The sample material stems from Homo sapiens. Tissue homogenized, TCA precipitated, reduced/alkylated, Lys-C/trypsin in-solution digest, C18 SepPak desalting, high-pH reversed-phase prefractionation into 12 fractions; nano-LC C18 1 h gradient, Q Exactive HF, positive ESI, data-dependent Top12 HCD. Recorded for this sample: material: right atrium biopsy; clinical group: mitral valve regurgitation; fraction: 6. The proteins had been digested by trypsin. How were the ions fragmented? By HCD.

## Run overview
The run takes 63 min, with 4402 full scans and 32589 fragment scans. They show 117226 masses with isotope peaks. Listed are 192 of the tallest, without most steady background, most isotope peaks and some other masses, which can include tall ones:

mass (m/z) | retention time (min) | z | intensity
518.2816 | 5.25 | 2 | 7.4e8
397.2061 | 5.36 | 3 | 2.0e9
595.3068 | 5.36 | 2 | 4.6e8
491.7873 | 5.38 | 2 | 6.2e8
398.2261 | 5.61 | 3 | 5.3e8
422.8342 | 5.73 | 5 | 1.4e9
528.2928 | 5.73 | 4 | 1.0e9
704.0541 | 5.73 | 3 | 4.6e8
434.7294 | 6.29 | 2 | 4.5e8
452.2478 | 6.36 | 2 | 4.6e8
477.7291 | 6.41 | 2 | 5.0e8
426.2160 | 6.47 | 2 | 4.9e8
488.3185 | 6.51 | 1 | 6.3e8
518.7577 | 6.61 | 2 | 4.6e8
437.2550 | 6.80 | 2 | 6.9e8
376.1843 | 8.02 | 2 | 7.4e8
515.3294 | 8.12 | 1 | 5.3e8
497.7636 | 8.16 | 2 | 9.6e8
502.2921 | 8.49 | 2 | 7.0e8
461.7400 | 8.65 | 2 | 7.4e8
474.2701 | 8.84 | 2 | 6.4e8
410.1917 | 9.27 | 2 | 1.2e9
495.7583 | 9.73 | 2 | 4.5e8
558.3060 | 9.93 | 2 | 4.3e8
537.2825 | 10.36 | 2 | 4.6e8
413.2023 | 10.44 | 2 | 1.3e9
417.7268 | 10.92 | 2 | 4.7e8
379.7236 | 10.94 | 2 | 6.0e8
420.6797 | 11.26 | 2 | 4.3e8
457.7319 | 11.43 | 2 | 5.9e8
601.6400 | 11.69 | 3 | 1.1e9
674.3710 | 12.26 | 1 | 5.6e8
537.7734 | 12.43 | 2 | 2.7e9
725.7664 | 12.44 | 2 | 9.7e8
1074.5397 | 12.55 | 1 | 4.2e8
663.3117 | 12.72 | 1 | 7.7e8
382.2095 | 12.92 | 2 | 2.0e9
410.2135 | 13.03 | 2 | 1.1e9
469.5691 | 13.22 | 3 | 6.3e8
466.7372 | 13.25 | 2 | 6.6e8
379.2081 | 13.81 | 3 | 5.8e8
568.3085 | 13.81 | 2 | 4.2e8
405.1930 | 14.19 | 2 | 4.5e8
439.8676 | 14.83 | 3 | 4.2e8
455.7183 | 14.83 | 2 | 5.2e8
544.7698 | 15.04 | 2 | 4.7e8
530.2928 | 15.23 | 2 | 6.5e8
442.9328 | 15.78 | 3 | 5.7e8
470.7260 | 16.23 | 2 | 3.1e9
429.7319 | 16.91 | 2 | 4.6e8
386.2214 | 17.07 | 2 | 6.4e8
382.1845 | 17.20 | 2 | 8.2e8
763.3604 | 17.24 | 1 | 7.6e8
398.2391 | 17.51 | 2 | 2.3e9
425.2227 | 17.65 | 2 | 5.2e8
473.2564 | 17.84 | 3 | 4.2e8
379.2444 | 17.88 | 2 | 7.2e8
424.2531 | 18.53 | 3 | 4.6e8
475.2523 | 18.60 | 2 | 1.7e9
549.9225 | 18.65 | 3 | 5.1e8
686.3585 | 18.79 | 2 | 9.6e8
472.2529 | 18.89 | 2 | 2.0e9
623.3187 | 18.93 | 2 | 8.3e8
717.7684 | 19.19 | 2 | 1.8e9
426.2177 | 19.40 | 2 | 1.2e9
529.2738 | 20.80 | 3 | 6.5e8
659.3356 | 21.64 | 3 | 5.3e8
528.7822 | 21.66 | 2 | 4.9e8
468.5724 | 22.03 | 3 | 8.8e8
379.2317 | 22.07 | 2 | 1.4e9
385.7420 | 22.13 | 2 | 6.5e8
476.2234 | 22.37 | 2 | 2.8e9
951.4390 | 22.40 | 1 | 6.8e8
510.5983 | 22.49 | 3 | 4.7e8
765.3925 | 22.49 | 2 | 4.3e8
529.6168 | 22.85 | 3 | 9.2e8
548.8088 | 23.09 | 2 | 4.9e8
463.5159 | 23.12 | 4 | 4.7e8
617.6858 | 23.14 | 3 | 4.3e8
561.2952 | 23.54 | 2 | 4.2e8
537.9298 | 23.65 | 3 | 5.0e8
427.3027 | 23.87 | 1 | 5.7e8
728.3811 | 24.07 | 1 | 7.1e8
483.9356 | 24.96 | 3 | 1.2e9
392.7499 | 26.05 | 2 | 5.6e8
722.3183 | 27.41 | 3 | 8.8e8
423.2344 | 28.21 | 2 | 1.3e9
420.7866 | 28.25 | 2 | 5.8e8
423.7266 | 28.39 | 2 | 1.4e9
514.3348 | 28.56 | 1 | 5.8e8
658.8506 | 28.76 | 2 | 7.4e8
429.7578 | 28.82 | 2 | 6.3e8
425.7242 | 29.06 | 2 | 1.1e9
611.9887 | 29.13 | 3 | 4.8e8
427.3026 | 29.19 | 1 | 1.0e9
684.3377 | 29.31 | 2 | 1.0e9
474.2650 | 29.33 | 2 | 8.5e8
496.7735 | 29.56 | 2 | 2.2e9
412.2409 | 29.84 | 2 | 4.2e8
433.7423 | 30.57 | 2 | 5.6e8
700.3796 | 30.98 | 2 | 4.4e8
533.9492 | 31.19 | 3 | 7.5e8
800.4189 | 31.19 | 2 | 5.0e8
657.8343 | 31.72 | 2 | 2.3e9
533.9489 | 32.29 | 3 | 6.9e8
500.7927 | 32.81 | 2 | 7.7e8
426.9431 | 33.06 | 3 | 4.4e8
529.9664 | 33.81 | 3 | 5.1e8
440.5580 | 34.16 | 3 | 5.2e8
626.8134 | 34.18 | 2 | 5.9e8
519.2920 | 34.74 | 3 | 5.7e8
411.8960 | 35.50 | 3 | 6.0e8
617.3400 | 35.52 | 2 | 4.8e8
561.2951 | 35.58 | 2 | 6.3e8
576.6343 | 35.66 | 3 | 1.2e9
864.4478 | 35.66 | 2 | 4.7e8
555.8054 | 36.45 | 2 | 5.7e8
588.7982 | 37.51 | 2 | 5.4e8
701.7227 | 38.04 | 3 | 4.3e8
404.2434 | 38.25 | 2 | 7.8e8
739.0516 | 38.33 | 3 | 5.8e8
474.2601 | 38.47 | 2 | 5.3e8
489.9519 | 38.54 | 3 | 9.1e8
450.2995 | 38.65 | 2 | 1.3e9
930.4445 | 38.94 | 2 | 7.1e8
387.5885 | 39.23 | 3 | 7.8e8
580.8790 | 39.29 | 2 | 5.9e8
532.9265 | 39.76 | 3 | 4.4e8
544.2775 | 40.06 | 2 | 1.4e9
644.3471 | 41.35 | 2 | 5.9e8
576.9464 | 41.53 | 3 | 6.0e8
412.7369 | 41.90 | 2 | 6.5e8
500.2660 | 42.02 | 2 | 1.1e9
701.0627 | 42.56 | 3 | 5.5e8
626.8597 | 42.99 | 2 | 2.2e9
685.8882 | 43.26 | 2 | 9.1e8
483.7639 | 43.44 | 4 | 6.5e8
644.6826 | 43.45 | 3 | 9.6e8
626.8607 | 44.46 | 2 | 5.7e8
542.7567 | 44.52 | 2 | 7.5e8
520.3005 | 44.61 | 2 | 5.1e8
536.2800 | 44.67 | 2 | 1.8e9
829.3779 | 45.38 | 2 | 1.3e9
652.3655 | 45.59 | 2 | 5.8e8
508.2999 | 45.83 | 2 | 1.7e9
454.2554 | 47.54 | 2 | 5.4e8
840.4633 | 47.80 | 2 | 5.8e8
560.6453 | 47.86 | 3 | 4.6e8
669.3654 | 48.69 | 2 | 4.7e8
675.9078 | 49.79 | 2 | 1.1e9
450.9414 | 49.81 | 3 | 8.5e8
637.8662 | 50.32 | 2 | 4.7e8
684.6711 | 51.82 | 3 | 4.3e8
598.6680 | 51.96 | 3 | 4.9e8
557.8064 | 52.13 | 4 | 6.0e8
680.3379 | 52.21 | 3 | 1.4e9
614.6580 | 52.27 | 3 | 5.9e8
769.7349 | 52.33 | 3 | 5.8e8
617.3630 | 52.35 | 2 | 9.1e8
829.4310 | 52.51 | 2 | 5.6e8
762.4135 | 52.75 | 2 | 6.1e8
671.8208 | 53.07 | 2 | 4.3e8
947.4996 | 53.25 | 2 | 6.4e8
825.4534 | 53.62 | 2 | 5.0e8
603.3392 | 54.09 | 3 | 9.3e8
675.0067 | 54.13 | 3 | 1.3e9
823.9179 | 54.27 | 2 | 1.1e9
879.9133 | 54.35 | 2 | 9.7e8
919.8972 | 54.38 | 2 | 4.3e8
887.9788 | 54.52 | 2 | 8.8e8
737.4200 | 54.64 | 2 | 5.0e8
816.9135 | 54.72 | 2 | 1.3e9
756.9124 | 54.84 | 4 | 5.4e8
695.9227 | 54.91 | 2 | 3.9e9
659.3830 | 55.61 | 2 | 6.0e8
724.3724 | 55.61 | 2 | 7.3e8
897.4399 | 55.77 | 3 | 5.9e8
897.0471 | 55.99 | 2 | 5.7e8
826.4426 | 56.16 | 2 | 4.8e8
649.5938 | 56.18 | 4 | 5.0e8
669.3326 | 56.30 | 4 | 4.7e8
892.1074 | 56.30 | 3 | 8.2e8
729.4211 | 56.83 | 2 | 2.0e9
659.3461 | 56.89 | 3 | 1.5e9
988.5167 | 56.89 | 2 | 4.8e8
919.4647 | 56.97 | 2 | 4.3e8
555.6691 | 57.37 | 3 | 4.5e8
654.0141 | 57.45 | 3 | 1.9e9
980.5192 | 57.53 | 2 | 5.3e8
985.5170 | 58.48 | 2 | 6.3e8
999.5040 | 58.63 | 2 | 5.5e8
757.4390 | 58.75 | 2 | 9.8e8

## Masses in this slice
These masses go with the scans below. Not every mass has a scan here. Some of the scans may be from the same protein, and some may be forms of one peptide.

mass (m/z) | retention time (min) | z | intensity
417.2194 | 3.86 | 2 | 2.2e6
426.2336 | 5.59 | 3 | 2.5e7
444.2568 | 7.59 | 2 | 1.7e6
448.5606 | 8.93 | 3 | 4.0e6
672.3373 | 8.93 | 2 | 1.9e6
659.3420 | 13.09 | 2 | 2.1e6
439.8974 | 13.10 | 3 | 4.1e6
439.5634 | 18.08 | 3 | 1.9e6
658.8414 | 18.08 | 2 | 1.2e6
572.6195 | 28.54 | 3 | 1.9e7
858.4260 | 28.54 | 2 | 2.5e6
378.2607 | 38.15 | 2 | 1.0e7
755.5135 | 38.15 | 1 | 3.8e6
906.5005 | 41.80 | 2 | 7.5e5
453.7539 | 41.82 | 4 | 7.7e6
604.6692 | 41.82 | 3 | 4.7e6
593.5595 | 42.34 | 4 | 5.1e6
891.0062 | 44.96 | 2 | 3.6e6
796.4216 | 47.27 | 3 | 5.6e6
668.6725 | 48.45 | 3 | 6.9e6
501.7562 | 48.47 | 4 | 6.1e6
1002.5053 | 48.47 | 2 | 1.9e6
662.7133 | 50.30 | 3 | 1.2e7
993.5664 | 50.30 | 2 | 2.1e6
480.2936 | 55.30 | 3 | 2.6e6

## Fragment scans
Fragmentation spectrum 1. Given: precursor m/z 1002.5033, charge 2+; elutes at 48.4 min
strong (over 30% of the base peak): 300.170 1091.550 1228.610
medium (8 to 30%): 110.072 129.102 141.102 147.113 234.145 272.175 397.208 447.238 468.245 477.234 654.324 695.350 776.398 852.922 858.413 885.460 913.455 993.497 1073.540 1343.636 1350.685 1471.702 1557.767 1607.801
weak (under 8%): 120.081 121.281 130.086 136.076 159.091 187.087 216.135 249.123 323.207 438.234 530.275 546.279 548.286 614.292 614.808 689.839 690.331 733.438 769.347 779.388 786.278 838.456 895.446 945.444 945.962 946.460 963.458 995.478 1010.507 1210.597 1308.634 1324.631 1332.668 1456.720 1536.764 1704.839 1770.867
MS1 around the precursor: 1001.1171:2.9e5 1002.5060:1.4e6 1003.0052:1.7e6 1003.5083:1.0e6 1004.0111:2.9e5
Peaks accounted for: 147.113 -> y1, 234.145 -> y2, 397.208 -> y3, 468.245 -> y4, 654.324 -> y5, 769.347 -> y6, 1091.550 -> y9, 546.279 -> y9++, 1228.610 -> y10, 614.808 -> y10++, 1343.636 -> y11, 1456.720 -> y12, 1557.767 -> y13, 779.388 -> y13++, 1704.839 -> y14, 852.922 -> y14++, 945.962 -> y15++, 300.170 -> b2, 447.238 -> b3, 548.286 -> b4, 776.398 -> b6, 913.455 -> b7, 1010.507 -> b8, 1350.685 -> b11, 1536.764 -> b12, 1607.801 -> b13, 1770.867 -> b14, 129.102 -> y1-H2O, 130.086 -> y1-NH3, 216.135 -> y2-H2O, 1073.540 -> y9-H2O, 1210.597 -> y10-H2O, 530.275 -> b4-H2O, 895.446 -> b7-H2O, 1332.668 -> b11-H2O, 272.175 -> a2, 885.460 -> a7, 993.497 -> precursor-H2O++, 249.123 -> FT internal, 323.207 -> PPK internal, 438.234 -> PPKD internal, 477.234 -> FTLD internal, 695.350 -> PPKDWA internal, 110.072 -> imm(H), 120.081 -> imm(F), 136.076 -> imm(Y), 159.091 -> imm(W), 946.460 -> y15++ isotope
Match: LWFTLDHPPKDWAYSK - very strong, 99%
Protein: NADH-cytochrome b5 reductase 1 (CYB5R1, Q9UHQ9)

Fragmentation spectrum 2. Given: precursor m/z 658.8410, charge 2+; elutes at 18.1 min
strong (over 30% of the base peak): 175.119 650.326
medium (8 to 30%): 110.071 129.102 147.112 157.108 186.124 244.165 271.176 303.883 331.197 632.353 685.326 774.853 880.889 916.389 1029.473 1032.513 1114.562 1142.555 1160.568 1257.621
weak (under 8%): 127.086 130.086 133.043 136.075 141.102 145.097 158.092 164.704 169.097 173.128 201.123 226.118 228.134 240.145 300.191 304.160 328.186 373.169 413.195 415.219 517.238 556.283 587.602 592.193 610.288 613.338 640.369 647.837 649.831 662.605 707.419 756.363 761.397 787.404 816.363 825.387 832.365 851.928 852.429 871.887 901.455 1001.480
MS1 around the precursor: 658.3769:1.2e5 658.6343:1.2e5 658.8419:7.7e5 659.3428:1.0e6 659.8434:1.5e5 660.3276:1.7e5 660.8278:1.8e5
Peaks accounted for: 175.119 -> y1, 632.353 -> y5, 761.397 -> y6, 1032.513 -> y9, 1160.568 -> y10, 556.283 -> b5, 685.326 -> b6, 756.363 -> b7, 916.389 -> b8, 1029.473 -> b9, 1142.555 -> b10, 157.108 -> y1-H2O, 158.092 -> y1-NH3, 271.176 -> y2-NH3, 1001.480 -> a9, 1114.562 -> a10, 649.831 -> precursor-H2O++, 650.326 -> precursor-NH3++, 133.043 -> imm(C(cam))
Match: RQAAEEAC(+57.02)ILR - very strong, 99%
Protein: C-type lectin domain family 14 member A (CLEC14A, Q86T13)

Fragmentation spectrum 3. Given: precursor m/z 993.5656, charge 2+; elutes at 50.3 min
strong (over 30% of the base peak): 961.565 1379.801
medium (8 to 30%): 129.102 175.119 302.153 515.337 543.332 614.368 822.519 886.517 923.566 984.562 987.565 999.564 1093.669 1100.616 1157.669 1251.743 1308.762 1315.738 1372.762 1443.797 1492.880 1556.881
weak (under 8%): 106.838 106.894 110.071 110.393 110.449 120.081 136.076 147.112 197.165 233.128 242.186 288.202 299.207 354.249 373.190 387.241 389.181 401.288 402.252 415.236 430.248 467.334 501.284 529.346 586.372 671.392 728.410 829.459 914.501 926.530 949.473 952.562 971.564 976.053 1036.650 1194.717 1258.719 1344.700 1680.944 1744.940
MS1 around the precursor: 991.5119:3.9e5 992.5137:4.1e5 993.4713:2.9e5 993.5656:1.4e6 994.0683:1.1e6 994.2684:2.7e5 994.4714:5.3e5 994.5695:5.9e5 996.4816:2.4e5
Peaks accounted for: 175.119 -> y1, 288.202 -> y2, 401.288 -> y3, 529.346 -> y4, 886.517 -> y7, 987.565 -> y8, 1157.669 -> y10, 1258.719 -> y11, 1315.738 -> y12, 1372.762 -> y13, 1443.797 -> y14, 1556.881 -> y15, 1744.940 -> y17, 242.186 -> b2, 299.207 -> b3, 430.248 -> b4, 543.332 -> b5, 614.368 -> b6, 671.392 -> b7, 728.410 -> b8, 829.459 -> b9, 415.236 -> b9++, 999.564 -> b11, 1100.616 -> b12, 1344.700 -> b14, 822.519 -> y7-CH4SO, 923.566 -> y8-CH4SO, 1036.650 -> y9-CH4SO, 1093.669 -> y10-CH4SO, 1194.717 -> y11-CH4SO, 1251.743 -> y12-CH4SO, 1308.762 -> y13-CH4SO, 1379.801 -> y14-CH4SO, 1492.880 -> y15-CH4SO, 1680.944 -> y17-CH4SO, 402.252 -> a4, 515.337 -> a5, 586.372 -> a6, 971.564 -> a11, 961.565 -> precursor-CH4SO++, 984.562 -> precursor-H2O++, 302.153 -> LGM internal, 373.190 -> GMIA internal
Match: KLGMIAGGTGITPM(+15.99)LQLIR - very strong, 99%
Protein: NADH-cytochrome b5 reductase 1 (CYB5R1, Q9UHQ9)

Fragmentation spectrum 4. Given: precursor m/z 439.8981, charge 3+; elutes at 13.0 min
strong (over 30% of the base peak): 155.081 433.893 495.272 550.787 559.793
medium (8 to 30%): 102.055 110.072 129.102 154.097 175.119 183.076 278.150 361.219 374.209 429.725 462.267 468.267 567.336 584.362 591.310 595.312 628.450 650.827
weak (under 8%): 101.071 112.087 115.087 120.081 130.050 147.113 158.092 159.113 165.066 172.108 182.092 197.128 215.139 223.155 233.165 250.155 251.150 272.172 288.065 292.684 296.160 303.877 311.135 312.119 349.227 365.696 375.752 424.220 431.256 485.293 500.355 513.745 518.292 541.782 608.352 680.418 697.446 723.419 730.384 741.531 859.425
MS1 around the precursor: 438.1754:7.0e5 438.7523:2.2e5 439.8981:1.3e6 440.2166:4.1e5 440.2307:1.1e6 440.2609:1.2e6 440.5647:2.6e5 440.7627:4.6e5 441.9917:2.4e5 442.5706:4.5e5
Peaks accounted for: 175.119 -> y1, 361.219 -> y3, 462.267 -> y4, 591.310 -> y5, 296.160 -> y5++, 374.209 -> y6++, 495.272 -> y8++, 559.793 -> y9++, 595.312 -> y10++, 158.092 -> y1-NH3, 730.384 -> y6-NH3, 365.696 -> y6-NH3++, 859.425 -> y7-NH3, 429.725 -> y7-H2O++, 550.787 -> y9-H2O++, 182.092 -> b2-H2O, 183.076 -> b2-NH3, 311.135 -> b3-H2O, 312.119 -> b3-NH3, 424.220 -> b4-H2O, 513.745 -> b9-H2O++, 101.071 -> a1, 172.108 -> a2, 433.893 -> precursor-H2O+++, 102.055 -> imm(E), 112.087 -> imm(R-NH3)
Match: QAEIERETSVR - very strong, 99%
Protein: LIM domain only protein 7 (LMO7, Q8WWI1)

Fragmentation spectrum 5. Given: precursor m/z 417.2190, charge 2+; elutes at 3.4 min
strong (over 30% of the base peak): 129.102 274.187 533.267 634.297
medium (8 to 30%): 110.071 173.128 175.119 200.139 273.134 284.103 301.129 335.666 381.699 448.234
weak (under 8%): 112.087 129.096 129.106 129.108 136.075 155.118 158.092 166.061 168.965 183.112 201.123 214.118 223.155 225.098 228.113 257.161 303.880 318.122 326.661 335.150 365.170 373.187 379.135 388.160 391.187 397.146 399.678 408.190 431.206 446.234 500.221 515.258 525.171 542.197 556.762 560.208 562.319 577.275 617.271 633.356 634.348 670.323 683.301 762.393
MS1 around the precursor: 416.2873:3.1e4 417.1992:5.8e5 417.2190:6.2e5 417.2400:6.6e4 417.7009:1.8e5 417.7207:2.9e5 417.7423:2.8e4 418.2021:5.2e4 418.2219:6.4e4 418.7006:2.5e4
Peaks accounted for: 175.119 -> y1, 335.150 -> y2, 448.234 -> y3, 577.275 -> y4, 634.297 -> y5, 762.393 -> y6, 381.699 -> y6++, 200.139 -> b2, 257.161 -> b3, 158.092 -> y1-NH3, 318.122 -> y2-NH3, 431.206 -> y3-NH3, 617.271 -> y5-NH3, 373.187 -> y6-NH3++, 183.112 -> b2-NH3, 112.087 -> imm(R-NH3)
Match: AKGELC(+57.02)R - very strong, 99%
Protein: Probable D-lactate dehydrogenase, mitochondrial (LDHD, Q86WU2)

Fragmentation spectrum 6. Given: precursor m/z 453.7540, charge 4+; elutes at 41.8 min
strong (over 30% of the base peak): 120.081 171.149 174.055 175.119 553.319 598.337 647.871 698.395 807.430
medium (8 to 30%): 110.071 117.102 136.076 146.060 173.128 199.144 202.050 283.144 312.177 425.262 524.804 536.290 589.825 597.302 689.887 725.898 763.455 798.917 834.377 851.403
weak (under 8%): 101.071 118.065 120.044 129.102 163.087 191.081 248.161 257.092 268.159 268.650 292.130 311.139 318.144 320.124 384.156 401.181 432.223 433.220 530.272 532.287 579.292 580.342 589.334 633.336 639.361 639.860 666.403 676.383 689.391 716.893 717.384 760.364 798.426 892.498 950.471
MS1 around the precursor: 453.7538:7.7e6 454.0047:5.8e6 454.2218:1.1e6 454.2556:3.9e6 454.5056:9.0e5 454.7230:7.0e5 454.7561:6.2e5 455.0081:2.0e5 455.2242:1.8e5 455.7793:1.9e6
Peaks accounted for: 175.119 -> y1, 312.177 -> y2, 425.262 -> y3, 553.319 -> y4, 666.403 -> y5, 763.455 -> y6, 892.498 -> y7, 524.804 -> y8++, 598.337 -> y9++, 647.871 -> y10++, 698.395 -> y11++, 807.430 -> y12++, 199.144 -> b2, 536.290 -> y4-NH3, 268.650 -> y4-NH3++, 589.334 -> y9-H2O++, 589.825 -> y9-NH3++, 639.361 -> y10-NH3++, 689.391 -> y11-H2O++, 689.887 -> y11-NH3++, 798.426 -> y12-H2O++, 798.917 -> y12-NH3++, 171.149 -> a2, 292.130 -> W(+31.99)T-CO internal, 318.144 -> VW(+31.99) internal, 320.124 -> W(+31.99)T internal, 433.220 -> FRE internal, 530.272 -> FREP internal, 532.287 -> VFRE internal, 101.071 -> imm(Q), 110.071 -> imm(H), 120.081 -> imm(F), 639.860 -> y10-NH3++ isotope
Match: VVW(+31.99)TVFREPIQLHR - strong, 90%
Protein: Carbonic anhydrase 4 (CA4, P22748)

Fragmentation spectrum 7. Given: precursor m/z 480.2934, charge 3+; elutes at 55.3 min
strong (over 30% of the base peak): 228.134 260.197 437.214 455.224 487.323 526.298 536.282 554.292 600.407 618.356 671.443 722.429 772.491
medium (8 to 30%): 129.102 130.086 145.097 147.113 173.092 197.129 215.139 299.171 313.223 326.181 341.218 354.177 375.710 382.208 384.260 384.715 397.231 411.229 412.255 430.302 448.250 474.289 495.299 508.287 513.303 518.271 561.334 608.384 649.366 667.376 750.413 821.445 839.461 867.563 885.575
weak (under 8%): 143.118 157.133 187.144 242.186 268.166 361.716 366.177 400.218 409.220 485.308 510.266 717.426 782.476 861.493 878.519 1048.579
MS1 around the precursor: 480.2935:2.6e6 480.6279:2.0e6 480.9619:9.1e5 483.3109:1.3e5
Peaks accounted for: -
Match: unknown

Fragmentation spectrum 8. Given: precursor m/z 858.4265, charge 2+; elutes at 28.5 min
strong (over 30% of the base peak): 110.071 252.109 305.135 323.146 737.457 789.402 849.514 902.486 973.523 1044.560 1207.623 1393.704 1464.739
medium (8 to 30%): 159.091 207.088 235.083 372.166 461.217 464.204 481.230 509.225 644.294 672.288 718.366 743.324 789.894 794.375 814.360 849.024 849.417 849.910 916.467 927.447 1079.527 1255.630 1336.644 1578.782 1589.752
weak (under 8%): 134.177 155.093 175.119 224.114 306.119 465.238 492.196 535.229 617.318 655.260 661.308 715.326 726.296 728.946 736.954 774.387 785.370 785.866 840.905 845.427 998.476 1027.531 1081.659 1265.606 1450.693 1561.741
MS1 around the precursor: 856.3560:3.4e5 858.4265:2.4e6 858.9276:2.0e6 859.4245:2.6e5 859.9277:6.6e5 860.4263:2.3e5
Peaks accounted for: 461.217 -> y4, 617.318 -> y5, 718.366 -> y6, 789.402 -> y7, 902.486 -> y8, 973.523 -> y9, 1044.560 -> y10, 1207.623 -> y11, 1393.704 -> y12, 1464.739 -> y13, 1578.782 -> y14, 789.894 -> y14++, 252.109 -> b2, 323.146 -> b3, 509.225 -> b4, 672.288 -> b5, 743.324 -> b6, 814.360 -> b7, 927.447 -> b8, 998.476 -> b9, 1255.630 -> b11, 785.370 -> b14++, 1027.531 -> y10-NH3, 235.083 -> b2-NH3, 305.135 -> b3-H2O, 306.119 -> b3-NH3, 492.196 -> b4-NH3, 655.260 -> b5-NH3, 726.296 -> b6-NH3, 224.114 -> a2, 481.230 -> a4, 644.294 -> a5, 715.326 -> a6, 849.417 -> precursor-H2O++, 849.910 -> precursor-NH3++, 372.166 -> NAW internal, 535.229 -> NAWY internal, 110.071 -> imm(H), 159.091 -> imm(W), 785.866 -> b14++ isotope
Match: HNAWYAALATRPGC(+57.02)K - very strong, 99%
Protein: Probable D-lactate dehydrogenase, mitochondrial (LDHD, Q86WU2)

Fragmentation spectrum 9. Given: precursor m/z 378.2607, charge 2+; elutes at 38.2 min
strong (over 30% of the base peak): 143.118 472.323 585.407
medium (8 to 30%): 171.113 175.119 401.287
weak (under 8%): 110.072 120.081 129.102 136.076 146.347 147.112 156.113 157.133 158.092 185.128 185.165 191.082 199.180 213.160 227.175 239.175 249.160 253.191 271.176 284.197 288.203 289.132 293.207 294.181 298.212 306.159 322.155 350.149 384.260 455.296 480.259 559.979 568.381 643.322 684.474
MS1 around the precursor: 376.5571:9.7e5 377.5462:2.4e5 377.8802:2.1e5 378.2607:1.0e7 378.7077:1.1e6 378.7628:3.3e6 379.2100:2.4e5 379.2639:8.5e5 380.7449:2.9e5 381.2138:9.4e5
Peaks accounted for: 175.119 -> y1, 288.203 -> y2, 401.287 -> y3, 472.323 -> y4, 585.407 -> y5, 293.207 -> y5++, 684.474 -> y6, 171.113 -> b2, 284.197 -> b3, 158.092 -> y1-NH3, 271.176 -> y2-NH3, 384.260 -> y3-NH3, 455.296 -> y4-NH3, 568.381 -> y5-NH3, 143.118 -> a2, 157.133 -> LA-CO internal, 185.128 -> LA internal, 185.165 -> VL-CO internal, 199.180 -> LL-CO internal, 213.160 -> VL internal, 227.175 -> LL internal, 298.212 -> LAL internal
Match: AVLALLR - very strong, 99%
Protein: C-type lectin domain family 14 member A (CLEC14A, Q86T13)

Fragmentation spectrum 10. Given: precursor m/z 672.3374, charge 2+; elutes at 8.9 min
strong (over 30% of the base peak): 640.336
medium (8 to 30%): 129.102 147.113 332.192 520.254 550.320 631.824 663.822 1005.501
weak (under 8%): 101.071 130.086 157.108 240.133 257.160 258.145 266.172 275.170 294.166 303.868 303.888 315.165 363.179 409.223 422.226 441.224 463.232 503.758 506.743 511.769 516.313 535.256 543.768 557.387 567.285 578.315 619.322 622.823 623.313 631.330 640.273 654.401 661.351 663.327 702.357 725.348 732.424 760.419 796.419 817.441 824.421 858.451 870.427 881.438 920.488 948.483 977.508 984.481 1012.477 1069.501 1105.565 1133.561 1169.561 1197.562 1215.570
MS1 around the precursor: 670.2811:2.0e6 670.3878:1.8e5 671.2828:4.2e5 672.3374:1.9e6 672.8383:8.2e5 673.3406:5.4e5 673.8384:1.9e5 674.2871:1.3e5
Peaks accounted for: 147.113 -> y1, 275.170 -> y2, 332.192 -> y3, 463.232 -> y4, 520.254 -> y5, 619.322 -> y6, 294.166 -> b2, 422.226 -> b3, 578.315 -> b5, 725.348 -> b6, 363.179 -> b6++, 824.421 -> b7, 881.438 -> b8, 441.224 -> b8++, 1012.477 -> b9, 506.743 -> b9++, 1069.501 -> b10, 535.256 -> b10++, 1197.562 -> b11, 129.102 -> y1-H2O, 130.086 -> y1-NH3, 257.160 -> y2-H2O, 258.145 -> y2-NH3, 315.165 -> y3-NH3, 702.357 -> y7-CH4SO, 858.451 -> y9-CH4SO, 661.351 -> b6-CH4SO, 760.419 -> b7-CH4SO, 817.441 -> b8-CH4SO, 948.483 -> b9-CH4SO, 1005.501 -> b10-CH4SO, 1133.561 -> b11-CH4SO, 266.172 -> a2, 550.320 -> a5, 796.419 -> a7, 984.481 -> a9, 1169.561 -> a11, 640.336 -> precursor-CH4SO++, 663.327 -> precursor-H2O++, 663.822 -> precursor-NH3++, 101.071 -> imm(Q)
Match: RHQGVM(+15.99)VGMGQK - very strong, 99%
Protein: Actin, alpha cardiac muscle 1 (ACTC1, P68032) (or a close relative)

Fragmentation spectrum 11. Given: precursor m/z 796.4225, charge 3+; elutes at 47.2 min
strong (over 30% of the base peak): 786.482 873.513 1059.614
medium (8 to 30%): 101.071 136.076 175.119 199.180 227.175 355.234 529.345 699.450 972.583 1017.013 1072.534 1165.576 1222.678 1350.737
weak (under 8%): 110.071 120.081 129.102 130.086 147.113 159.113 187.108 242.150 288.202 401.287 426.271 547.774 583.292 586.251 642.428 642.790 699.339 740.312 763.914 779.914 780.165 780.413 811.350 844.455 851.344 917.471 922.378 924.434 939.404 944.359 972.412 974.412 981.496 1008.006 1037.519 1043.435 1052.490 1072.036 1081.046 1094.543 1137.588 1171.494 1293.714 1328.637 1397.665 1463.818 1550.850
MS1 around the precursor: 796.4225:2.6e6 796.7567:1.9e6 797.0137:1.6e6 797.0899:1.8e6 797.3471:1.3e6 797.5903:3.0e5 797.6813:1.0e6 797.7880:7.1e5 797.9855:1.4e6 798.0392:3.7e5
Peaks accounted for: 175.119 -> y1, 288.202 -> y2, 401.287 -> y3, 529.345 -> y4, 642.428 -> y5, 699.450 -> y6, 786.482 -> y7, 873.513 -> y8, 972.583 -> y9, 1059.614 -> y10, 1222.678 -> y11, 1293.714 -> y12, 1350.737 -> y13, 1463.818 -> y14, 1550.850 -> y15, 844.455 -> y16++, 981.496 -> y19++, 1017.013 -> y20++, 1081.046 -> y21++, 1137.588 -> y22++, 227.175 -> b2, 355.234 -> b3, 426.271 -> b4, 924.434 -> b9, 1037.519 -> b10, 1094.543 -> b11, 547.774 -> b11++, 1165.576 -> b12, 583.292 -> b12++, 1328.637 -> b13, 1008.006 -> y20-H2O++, 1072.036 -> y21-H2O++, 1072.534 -> y21-NH3++, 1397.665 -> b14-H2O, 699.339 -> b14-H2O++, 199.180 -> a2, 159.113 -> SV-CO internal, 187.108 -> SV internal, 242.150 -> LQ internal, 101.071 -> imm(Q), 110.071 -> imm(H), 136.076 -> imm(Y)
Match: ILQAC(+57.02)GGHSLGAYSVSSGIQLIR - very strong, 99%
Protein: Alanine aminotransferase 1 (GPT, P24298)

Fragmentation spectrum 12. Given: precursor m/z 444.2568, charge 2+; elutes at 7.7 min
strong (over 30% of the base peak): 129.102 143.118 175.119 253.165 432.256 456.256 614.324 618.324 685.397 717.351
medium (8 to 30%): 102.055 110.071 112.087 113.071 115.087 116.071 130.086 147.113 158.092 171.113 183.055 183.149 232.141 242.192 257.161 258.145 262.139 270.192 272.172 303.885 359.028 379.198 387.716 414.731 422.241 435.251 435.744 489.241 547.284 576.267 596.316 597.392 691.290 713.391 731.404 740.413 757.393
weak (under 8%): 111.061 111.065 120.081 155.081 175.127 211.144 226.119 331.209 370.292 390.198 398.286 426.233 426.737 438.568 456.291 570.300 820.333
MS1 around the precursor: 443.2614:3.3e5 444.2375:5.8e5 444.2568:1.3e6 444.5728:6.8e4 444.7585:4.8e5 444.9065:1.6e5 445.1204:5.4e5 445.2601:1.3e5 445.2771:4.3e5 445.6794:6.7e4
Peaks accounted for: 175.119 -> y1, 432.256 -> y4, 547.284 -> y5, 618.324 -> y6, 387.716 -> y7++, 270.192 -> b2, 456.256 -> b4, 614.324 -> b6, 713.391 -> b7, 158.092 -> y1-NH3, 257.161 -> y2-NH3, 757.393 -> y7-NH3, 379.198 -> y7-NH3++, 253.165 -> b2-NH3, 596.316 -> b6-H2O, 685.397 -> a7, 435.251 -> precursor-H2O++, 435.744 -> precursor-NH3++, 258.145 -> GTV internal, 112.087 -> imm(R-NH3)
Match: LRADGTVR - very strong, 99%
Protein: Myotonin-protein kinase (DMPK, Q09013)

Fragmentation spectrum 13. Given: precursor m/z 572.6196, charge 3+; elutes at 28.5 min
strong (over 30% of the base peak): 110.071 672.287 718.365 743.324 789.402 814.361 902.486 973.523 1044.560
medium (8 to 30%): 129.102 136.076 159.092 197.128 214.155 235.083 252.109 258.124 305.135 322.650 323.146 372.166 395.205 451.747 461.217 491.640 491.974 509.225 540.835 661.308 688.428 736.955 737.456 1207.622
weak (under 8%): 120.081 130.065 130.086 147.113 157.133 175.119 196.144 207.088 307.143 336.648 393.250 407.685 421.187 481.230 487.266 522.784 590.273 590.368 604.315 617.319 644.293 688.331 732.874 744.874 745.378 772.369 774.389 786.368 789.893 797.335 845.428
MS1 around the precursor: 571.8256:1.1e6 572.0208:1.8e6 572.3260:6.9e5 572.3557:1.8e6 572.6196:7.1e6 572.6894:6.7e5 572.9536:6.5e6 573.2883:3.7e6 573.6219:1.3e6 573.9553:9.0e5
The same neutral mass as scan 8, in a different charge state and at about the same time. The peaks in common include that scan's y5, y6, y7, y8, y9, y10, y11 and y14++.
Peaks accounted for: 147.113 -> y1, 307.143 -> y2, 461.217 -> y4, 617.319 -> y5, 718.365 -> y6, 789.402 -> y7, 395.205 -> y7++, 902.486 -> y8, 451.747 -> y8++, 973.523 -> y9, 487.266 -> y9++, 1044.560 -> y10, 522.784 -> y10++, 1207.622 -> y11, 604.315 -> y11++, 732.874 -> y13++, 789.893 -> y14++, 252.109 -> b2, 323.146 -> b3, 509.225 -> b4, 672.287 -> b5, 336.648 -> b5++, 743.324 -> b6, 372.166 -> b6++, 814.361 -> b7, 407.685 -> b7++, 129.102 -> y1-H2O, 130.086 -> y1-NH3, 772.369 -> y7-NH3, 235.083 -> b2-NH3, 305.135 -> b3-H2O, 797.335 -> b7-NH3, 481.230 -> a4, 644.293 -> a5, 786.368 -> a7, 258.124 -> AW internal, 421.187 -> AWY internal, 110.071 -> imm(H), 136.076 -> imm(Y), 159.092 -> imm(W)
Match: HNAWYAALATRPGC(+57.02)K - very strong, 99%
Protein: Probable D-lactate dehydrogenase, mitochondrial (LDHD, Q86WU2)

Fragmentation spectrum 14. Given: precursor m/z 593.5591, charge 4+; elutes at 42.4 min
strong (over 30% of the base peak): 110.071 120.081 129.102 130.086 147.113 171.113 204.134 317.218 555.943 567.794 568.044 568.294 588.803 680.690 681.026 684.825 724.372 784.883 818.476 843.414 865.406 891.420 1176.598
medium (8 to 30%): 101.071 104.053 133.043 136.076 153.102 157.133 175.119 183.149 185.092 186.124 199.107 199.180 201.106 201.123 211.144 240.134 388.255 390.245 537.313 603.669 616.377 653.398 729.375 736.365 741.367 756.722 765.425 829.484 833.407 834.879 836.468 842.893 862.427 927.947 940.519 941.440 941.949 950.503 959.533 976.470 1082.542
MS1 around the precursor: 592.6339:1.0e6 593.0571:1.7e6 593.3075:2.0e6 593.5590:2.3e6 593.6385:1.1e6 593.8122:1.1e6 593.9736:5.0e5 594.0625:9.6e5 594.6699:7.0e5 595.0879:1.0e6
Peaks accounted for: 147.113 -> y1, 204.134 -> y2, 317.218 -> y3, 388.255 -> y4, 836.468 -> y15++, 603.669 -> y16+++, 940.519 -> y17++, 680.690 -> y18+++, 724.372 -> y19+++, 756.722 -> y20+++, 567.794 -> y20++++, 199.107 -> b2, 941.949 -> b16++, 129.102 -> y1-H2O, 130.086 -> y1-NH3, 186.124 -> y2-H2O, 171.113 -> a2, 588.803 -> precursor-NH3++++, 101.071 -> imm(Q), 104.053 -> imm(M), 110.071 -> imm(H), 120.081 -> imm(F), 133.043 -> imm(C(cam)), 568.044 -> y20++++ isotope, 568.294 -> y20++++ 2nd isotope, 681.026 -> y18+++ isotope
Match: TPMC(+57.02)AHC(+57.02)NQVIRGPFLVALGK selected as M+2 - very strong, 99%
Protein: PDZ and LIM domain protein 5 (PDLIM5, Q96HC4)

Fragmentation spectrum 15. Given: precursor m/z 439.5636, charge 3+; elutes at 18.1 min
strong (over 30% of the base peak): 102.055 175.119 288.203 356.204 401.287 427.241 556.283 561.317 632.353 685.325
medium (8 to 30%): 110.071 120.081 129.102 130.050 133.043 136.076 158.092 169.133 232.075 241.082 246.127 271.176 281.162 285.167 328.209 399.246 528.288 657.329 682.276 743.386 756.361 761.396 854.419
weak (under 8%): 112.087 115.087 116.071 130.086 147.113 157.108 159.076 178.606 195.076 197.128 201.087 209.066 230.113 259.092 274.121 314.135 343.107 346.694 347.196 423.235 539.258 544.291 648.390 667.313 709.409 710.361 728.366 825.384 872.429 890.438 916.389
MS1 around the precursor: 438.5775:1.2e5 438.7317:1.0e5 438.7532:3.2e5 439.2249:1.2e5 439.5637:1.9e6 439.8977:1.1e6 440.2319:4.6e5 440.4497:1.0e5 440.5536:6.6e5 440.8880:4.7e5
Same neutral mass as scan 2, at another charge and at about the same time. The peaks in common include that scan's b5, b6, b7, b8, y1, y5 and y6.
Peaks accounted for: 175.119 -> y1, 288.203 -> y2, 401.287 -> y3, 561.317 -> y4, 281.162 -> y4++, 632.353 -> y5, 761.396 -> y6, 890.438 -> y7, 285.167 -> b2, 356.204 -> b3, 178.606 -> b3++, 427.241 -> b4, 556.283 -> b5, 685.325 -> b6, 756.361 -> b7, 916.389 -> b8, 157.108 -> y1-H2O, 158.092 -> y1-NH3, 271.176 -> y2-NH3, 544.291 -> y4-NH3, 743.386 -> y6-H2O, 872.429 -> y7-H2O, 539.258 -> b5-NH3, 667.313 -> b6-H2O, 328.209 -> a3, 399.246 -> a4, 528.288 -> a5, 657.329 -> a6, 728.366 -> a7, 201.087 -> AE internal, 232.075 -> AC(+57.02) internal, 241.082 -> EE-H2O internal, 246.127 -> C(+57.02)I-CO internal, 259.092 -> EE internal, 274.121 -> C(+57.02)I internal, 102.055 -> imm(E), 112.087 -> imm(R-NH3), 133.043 -> imm(C(cam))
Match: RQAAEEAC(+57.02)ILR - very strong, 99%
Protein: C-type lectin domain family 14 member A (CLEC14A, Q86T13)

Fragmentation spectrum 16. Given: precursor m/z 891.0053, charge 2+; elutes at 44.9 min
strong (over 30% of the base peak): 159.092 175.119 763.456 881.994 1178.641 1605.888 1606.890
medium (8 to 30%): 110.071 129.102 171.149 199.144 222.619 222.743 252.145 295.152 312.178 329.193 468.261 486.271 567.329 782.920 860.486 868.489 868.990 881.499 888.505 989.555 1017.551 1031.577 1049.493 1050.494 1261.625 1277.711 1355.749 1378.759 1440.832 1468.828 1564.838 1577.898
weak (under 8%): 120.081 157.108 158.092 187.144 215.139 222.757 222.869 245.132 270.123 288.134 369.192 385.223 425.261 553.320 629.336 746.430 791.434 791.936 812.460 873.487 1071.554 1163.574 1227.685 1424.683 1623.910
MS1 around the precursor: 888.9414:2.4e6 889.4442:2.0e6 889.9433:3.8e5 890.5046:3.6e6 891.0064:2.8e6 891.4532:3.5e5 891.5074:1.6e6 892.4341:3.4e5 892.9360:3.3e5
Peaks accounted for: 175.119 -> y1, 312.178 -> y2, 425.261 -> y3, 553.320 -> y4, 763.456 -> y6, 791.434 -> y12++, 199.144 -> b2, 385.223 -> b3, 486.271 -> b4, 888.505 -> b7, 1017.551 -> b8, 1227.685 -> b10, 1355.749 -> b11, 1468.828 -> b12, 1605.888 -> b13, 157.108 -> y1-H2O, 158.092 -> y1-NH3, 295.152 -> y2-NH3, 746.430 -> y6-NH3, 1031.577 -> y8-NH3, 1178.641 -> y9-NH3, 1277.711 -> y10-NH3, 1378.759 -> y11-NH3, 1564.838 -> y12-NH3, 782.920 -> y12-NH3++, 468.261 -> b4-H2O, 567.329 -> b5-H2O, 171.149 -> a2, 989.555 -> a8, 1440.832 -> a12, 1577.898 -> a13, 881.499 -> precursor-H2O++, 881.994 -> precursor-NH3++, 270.123 -> WT-H2O internal, 288.134 -> WT internal, 110.071 -> imm(H), 120.081 -> imm(F), 159.092 -> imm(W), 791.936 -> y12++ isotope, 1606.890 -> b13 isotope
Match: VVWTVFREPIQLHR selected as M+1 - very strong, 99%
Protein: Carbonic anhydrase 4 (CA4, P22748)

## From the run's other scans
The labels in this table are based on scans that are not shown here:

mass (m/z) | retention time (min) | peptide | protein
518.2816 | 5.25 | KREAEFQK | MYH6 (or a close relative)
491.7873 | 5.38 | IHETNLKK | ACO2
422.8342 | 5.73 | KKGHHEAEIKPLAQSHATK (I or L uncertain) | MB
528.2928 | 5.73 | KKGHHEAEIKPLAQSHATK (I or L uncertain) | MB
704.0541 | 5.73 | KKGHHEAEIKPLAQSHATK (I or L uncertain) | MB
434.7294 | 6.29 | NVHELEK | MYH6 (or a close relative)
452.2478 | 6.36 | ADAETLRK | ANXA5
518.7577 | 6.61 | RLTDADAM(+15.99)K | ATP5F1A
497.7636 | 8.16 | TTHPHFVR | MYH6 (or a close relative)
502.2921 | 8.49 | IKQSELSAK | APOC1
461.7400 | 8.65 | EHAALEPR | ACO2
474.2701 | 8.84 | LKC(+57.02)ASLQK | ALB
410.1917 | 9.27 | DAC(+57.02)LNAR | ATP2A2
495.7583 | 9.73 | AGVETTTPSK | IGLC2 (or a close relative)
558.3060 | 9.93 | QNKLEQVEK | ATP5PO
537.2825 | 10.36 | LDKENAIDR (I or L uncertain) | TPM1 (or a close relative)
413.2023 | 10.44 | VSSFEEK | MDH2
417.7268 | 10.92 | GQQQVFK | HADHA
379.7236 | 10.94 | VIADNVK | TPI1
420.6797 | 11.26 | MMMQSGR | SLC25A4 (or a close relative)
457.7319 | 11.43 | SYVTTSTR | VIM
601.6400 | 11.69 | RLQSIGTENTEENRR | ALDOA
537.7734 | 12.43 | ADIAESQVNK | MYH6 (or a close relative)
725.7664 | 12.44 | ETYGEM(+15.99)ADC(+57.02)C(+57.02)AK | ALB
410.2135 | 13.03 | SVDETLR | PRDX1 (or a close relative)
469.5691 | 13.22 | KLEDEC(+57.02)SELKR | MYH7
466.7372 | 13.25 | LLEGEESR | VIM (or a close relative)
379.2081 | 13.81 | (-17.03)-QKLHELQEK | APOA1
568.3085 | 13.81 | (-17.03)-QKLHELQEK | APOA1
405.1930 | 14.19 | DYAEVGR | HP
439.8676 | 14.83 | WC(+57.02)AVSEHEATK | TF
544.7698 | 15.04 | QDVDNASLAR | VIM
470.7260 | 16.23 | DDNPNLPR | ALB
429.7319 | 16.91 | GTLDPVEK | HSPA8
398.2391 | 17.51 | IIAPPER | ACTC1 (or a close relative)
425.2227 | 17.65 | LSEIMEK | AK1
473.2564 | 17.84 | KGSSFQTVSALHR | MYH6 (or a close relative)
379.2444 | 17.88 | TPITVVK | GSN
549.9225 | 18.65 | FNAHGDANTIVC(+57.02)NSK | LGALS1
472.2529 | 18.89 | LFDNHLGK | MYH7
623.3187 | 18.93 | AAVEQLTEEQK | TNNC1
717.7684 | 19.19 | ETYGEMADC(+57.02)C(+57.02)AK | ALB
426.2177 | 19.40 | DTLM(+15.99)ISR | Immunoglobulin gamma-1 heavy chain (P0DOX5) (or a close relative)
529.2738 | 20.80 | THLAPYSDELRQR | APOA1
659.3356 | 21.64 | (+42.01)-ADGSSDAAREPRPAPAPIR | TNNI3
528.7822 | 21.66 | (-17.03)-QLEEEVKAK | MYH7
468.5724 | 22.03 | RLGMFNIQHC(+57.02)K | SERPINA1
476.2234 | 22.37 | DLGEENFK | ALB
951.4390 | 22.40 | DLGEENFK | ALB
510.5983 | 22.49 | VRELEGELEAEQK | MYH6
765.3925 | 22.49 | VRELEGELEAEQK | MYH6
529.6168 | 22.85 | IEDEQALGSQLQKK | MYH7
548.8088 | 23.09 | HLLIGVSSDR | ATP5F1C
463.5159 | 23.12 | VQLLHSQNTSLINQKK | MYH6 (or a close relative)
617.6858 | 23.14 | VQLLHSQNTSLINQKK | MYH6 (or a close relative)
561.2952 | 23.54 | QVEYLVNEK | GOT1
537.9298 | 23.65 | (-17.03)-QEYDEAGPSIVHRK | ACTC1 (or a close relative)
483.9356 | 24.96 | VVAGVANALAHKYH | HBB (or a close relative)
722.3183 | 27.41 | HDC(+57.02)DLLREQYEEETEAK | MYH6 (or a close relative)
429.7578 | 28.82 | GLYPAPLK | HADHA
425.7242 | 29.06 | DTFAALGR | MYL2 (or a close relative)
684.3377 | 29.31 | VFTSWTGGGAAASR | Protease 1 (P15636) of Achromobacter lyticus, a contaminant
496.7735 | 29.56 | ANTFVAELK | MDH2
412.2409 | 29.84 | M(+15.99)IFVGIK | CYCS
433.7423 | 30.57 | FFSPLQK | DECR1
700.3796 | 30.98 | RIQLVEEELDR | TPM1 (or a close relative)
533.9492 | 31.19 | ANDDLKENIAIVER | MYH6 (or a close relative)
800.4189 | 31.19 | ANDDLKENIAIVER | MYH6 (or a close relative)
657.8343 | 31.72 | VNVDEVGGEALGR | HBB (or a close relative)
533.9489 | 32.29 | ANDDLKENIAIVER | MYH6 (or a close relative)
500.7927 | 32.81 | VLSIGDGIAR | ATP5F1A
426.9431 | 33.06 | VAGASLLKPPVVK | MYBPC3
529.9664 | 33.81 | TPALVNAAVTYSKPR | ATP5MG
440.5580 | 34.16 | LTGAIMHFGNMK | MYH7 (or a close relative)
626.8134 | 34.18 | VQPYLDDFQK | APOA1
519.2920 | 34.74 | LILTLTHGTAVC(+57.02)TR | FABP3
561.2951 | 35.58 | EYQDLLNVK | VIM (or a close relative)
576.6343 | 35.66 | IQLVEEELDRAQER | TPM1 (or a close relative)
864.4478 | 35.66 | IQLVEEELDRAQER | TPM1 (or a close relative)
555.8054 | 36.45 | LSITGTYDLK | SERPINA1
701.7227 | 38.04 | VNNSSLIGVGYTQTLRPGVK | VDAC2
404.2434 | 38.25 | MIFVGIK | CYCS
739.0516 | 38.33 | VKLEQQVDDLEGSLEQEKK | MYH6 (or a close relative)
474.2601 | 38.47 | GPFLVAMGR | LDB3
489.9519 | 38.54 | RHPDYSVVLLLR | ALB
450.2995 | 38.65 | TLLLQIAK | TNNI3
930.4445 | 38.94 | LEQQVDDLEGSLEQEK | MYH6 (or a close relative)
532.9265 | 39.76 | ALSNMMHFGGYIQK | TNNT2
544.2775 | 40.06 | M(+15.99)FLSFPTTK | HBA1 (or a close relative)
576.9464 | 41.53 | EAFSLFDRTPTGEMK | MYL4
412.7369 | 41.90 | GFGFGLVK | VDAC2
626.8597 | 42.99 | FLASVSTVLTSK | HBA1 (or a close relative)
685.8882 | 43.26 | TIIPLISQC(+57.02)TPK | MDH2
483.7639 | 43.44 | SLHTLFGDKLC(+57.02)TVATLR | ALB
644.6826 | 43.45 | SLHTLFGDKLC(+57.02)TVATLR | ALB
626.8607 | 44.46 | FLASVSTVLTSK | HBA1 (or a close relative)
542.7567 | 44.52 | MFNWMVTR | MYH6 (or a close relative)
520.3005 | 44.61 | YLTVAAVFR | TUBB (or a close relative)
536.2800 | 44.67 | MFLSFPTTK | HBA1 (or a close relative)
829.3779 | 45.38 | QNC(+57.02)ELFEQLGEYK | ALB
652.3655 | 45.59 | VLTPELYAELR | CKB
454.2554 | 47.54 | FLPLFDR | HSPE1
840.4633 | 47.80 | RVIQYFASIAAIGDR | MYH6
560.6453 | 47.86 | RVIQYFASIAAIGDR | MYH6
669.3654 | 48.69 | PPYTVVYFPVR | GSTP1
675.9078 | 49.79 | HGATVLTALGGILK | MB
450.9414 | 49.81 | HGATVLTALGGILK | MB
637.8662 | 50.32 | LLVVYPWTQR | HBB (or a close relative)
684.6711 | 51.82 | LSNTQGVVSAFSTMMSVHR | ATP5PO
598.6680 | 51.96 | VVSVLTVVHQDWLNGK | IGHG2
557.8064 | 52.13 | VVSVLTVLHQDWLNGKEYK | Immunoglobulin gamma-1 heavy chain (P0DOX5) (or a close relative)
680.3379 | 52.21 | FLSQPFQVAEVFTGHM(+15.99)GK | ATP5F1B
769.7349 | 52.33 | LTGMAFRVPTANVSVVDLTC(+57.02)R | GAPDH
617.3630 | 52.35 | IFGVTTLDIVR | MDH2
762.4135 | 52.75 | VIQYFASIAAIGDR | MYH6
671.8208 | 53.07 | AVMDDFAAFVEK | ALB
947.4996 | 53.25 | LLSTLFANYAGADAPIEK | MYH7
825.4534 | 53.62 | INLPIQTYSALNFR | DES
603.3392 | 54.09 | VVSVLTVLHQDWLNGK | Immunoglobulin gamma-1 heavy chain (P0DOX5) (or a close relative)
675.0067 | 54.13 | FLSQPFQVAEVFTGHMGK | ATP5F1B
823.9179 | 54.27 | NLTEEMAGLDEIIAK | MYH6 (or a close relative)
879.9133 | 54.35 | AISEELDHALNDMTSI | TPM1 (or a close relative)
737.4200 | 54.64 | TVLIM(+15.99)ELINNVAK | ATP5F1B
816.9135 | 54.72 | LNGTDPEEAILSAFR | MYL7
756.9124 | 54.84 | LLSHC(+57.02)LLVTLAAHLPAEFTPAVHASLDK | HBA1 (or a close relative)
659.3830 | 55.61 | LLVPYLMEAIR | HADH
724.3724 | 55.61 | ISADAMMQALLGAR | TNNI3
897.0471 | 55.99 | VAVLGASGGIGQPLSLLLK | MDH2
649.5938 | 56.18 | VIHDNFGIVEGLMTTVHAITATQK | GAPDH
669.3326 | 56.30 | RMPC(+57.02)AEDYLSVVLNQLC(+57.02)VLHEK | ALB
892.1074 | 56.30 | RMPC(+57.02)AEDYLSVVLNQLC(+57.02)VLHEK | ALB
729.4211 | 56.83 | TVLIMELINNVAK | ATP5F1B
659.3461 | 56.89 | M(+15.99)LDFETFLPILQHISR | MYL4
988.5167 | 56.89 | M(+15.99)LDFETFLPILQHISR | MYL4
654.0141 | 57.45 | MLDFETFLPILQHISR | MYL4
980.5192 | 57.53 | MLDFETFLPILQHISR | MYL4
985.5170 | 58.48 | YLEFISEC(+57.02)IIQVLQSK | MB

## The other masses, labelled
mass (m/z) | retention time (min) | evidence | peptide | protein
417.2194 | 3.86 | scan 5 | AKGELC(+57.02)R | LDHD
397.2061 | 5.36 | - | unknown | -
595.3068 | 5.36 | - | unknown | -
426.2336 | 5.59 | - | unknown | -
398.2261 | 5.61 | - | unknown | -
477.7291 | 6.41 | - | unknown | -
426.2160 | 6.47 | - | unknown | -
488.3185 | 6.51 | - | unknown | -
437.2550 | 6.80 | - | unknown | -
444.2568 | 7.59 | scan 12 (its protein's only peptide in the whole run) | LRADGTVR | DMPK (rests on one peptide)
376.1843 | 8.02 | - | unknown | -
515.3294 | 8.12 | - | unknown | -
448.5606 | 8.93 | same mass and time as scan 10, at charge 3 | RHQGVM(+15.99)VGMGQK | ACTC1 (or a close relative)
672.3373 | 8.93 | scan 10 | RHQGVM(+15.99)VGMGQK | ACTC1 (or a close relative)
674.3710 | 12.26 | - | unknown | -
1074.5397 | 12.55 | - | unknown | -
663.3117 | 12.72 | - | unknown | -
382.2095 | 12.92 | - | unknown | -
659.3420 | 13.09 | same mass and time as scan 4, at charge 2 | QAEIERETSVR | LMO7
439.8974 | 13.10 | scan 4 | QAEIERETSVR | LMO7
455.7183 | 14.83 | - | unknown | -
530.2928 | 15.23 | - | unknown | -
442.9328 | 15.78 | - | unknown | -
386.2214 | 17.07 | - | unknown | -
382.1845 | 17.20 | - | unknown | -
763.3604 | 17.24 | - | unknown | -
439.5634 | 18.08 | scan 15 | RQAAEEAC(+57.02)ILR | CLEC14A
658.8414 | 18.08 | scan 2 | RQAAEEAC(+57.02)ILR | CLEC14A
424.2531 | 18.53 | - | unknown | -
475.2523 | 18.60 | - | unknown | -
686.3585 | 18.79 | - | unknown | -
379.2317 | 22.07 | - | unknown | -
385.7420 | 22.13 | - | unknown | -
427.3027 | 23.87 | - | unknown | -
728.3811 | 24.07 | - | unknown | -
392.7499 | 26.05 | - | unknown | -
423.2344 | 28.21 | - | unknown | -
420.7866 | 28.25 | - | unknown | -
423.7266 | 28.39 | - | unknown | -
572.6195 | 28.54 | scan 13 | HNAWYAALATRPGC(+57.02)K | LDHD
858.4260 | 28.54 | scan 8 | HNAWYAALATRPGC(+57.02)K | LDHD
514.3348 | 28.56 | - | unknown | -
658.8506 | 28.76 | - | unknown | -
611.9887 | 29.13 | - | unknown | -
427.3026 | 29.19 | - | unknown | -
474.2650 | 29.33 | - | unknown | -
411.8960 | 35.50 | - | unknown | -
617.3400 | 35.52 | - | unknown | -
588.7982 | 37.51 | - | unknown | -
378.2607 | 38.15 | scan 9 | AVLALLR | CLEC14A
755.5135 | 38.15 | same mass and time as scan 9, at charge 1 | AVLALLR | CLEC14A
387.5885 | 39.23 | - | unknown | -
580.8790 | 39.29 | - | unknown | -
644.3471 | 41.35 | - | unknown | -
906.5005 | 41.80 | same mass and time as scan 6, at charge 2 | VVW(+31.99)TVFREPIQLHR | CA4
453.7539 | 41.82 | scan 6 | VVW(+31.99)TVFREPIQLHR | CA4
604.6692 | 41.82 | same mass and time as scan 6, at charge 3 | VVW(+31.99)TVFREPIQLHR | CA4
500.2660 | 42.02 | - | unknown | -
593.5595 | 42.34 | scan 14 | TPMC(+57.02)AHC(+57.02)NQVIRGPFLVALGK selected as M+2 | PDLIM5
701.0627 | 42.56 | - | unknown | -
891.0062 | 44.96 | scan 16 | VVWTVFREPIQLHR selected as M+1 | CA4
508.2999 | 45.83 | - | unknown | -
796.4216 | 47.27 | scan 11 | ILQAC(+57.02)GGHSLGAYSVSSGIQLIR | GPT
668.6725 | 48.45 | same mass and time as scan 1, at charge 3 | LWFTLDHPPKDWAYSK | CYB5R1
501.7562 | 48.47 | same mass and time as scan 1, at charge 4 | LWFTLDHPPKDWAYSK | CYB5R1
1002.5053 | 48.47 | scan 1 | LWFTLDHPPKDWAYSK | CYB5R1
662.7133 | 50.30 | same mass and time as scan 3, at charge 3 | KLGMIAGGTGITPM(+15.99)LQLIR | CYB5R1
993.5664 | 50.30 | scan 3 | KLGMIAGGTGITPM(+15.99)LQLIR | CYB5R1
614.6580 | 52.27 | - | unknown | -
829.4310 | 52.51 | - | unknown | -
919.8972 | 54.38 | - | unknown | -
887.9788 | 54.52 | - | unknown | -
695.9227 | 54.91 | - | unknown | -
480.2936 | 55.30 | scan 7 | unknown | -
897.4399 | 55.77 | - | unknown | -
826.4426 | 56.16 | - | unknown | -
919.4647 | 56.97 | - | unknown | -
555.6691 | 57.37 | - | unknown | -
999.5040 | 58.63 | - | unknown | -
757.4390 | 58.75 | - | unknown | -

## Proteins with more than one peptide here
- Scans 1 and 3: 2 peptides of NADH-cytochrome b5 reductase 1 (CYB5R1, Q9UHQ9). These scans cover residues 178-196 and 239-254 of its 305 residues.
- Scans 2, 9 and 15: 2 peptides of C-type lectin domain family 14 member A (CLEC14A, Q86T13). These scans cover residues 47-57 and 72-78 of its 490 residues.
- Scans 5, 8 and 13: 2 peptides of Probable D-lactate dehydrogenase, mitochondrial (LDHD, Q86WU2). These scans cover residues 23-29 and 371-385 of its 507 residues.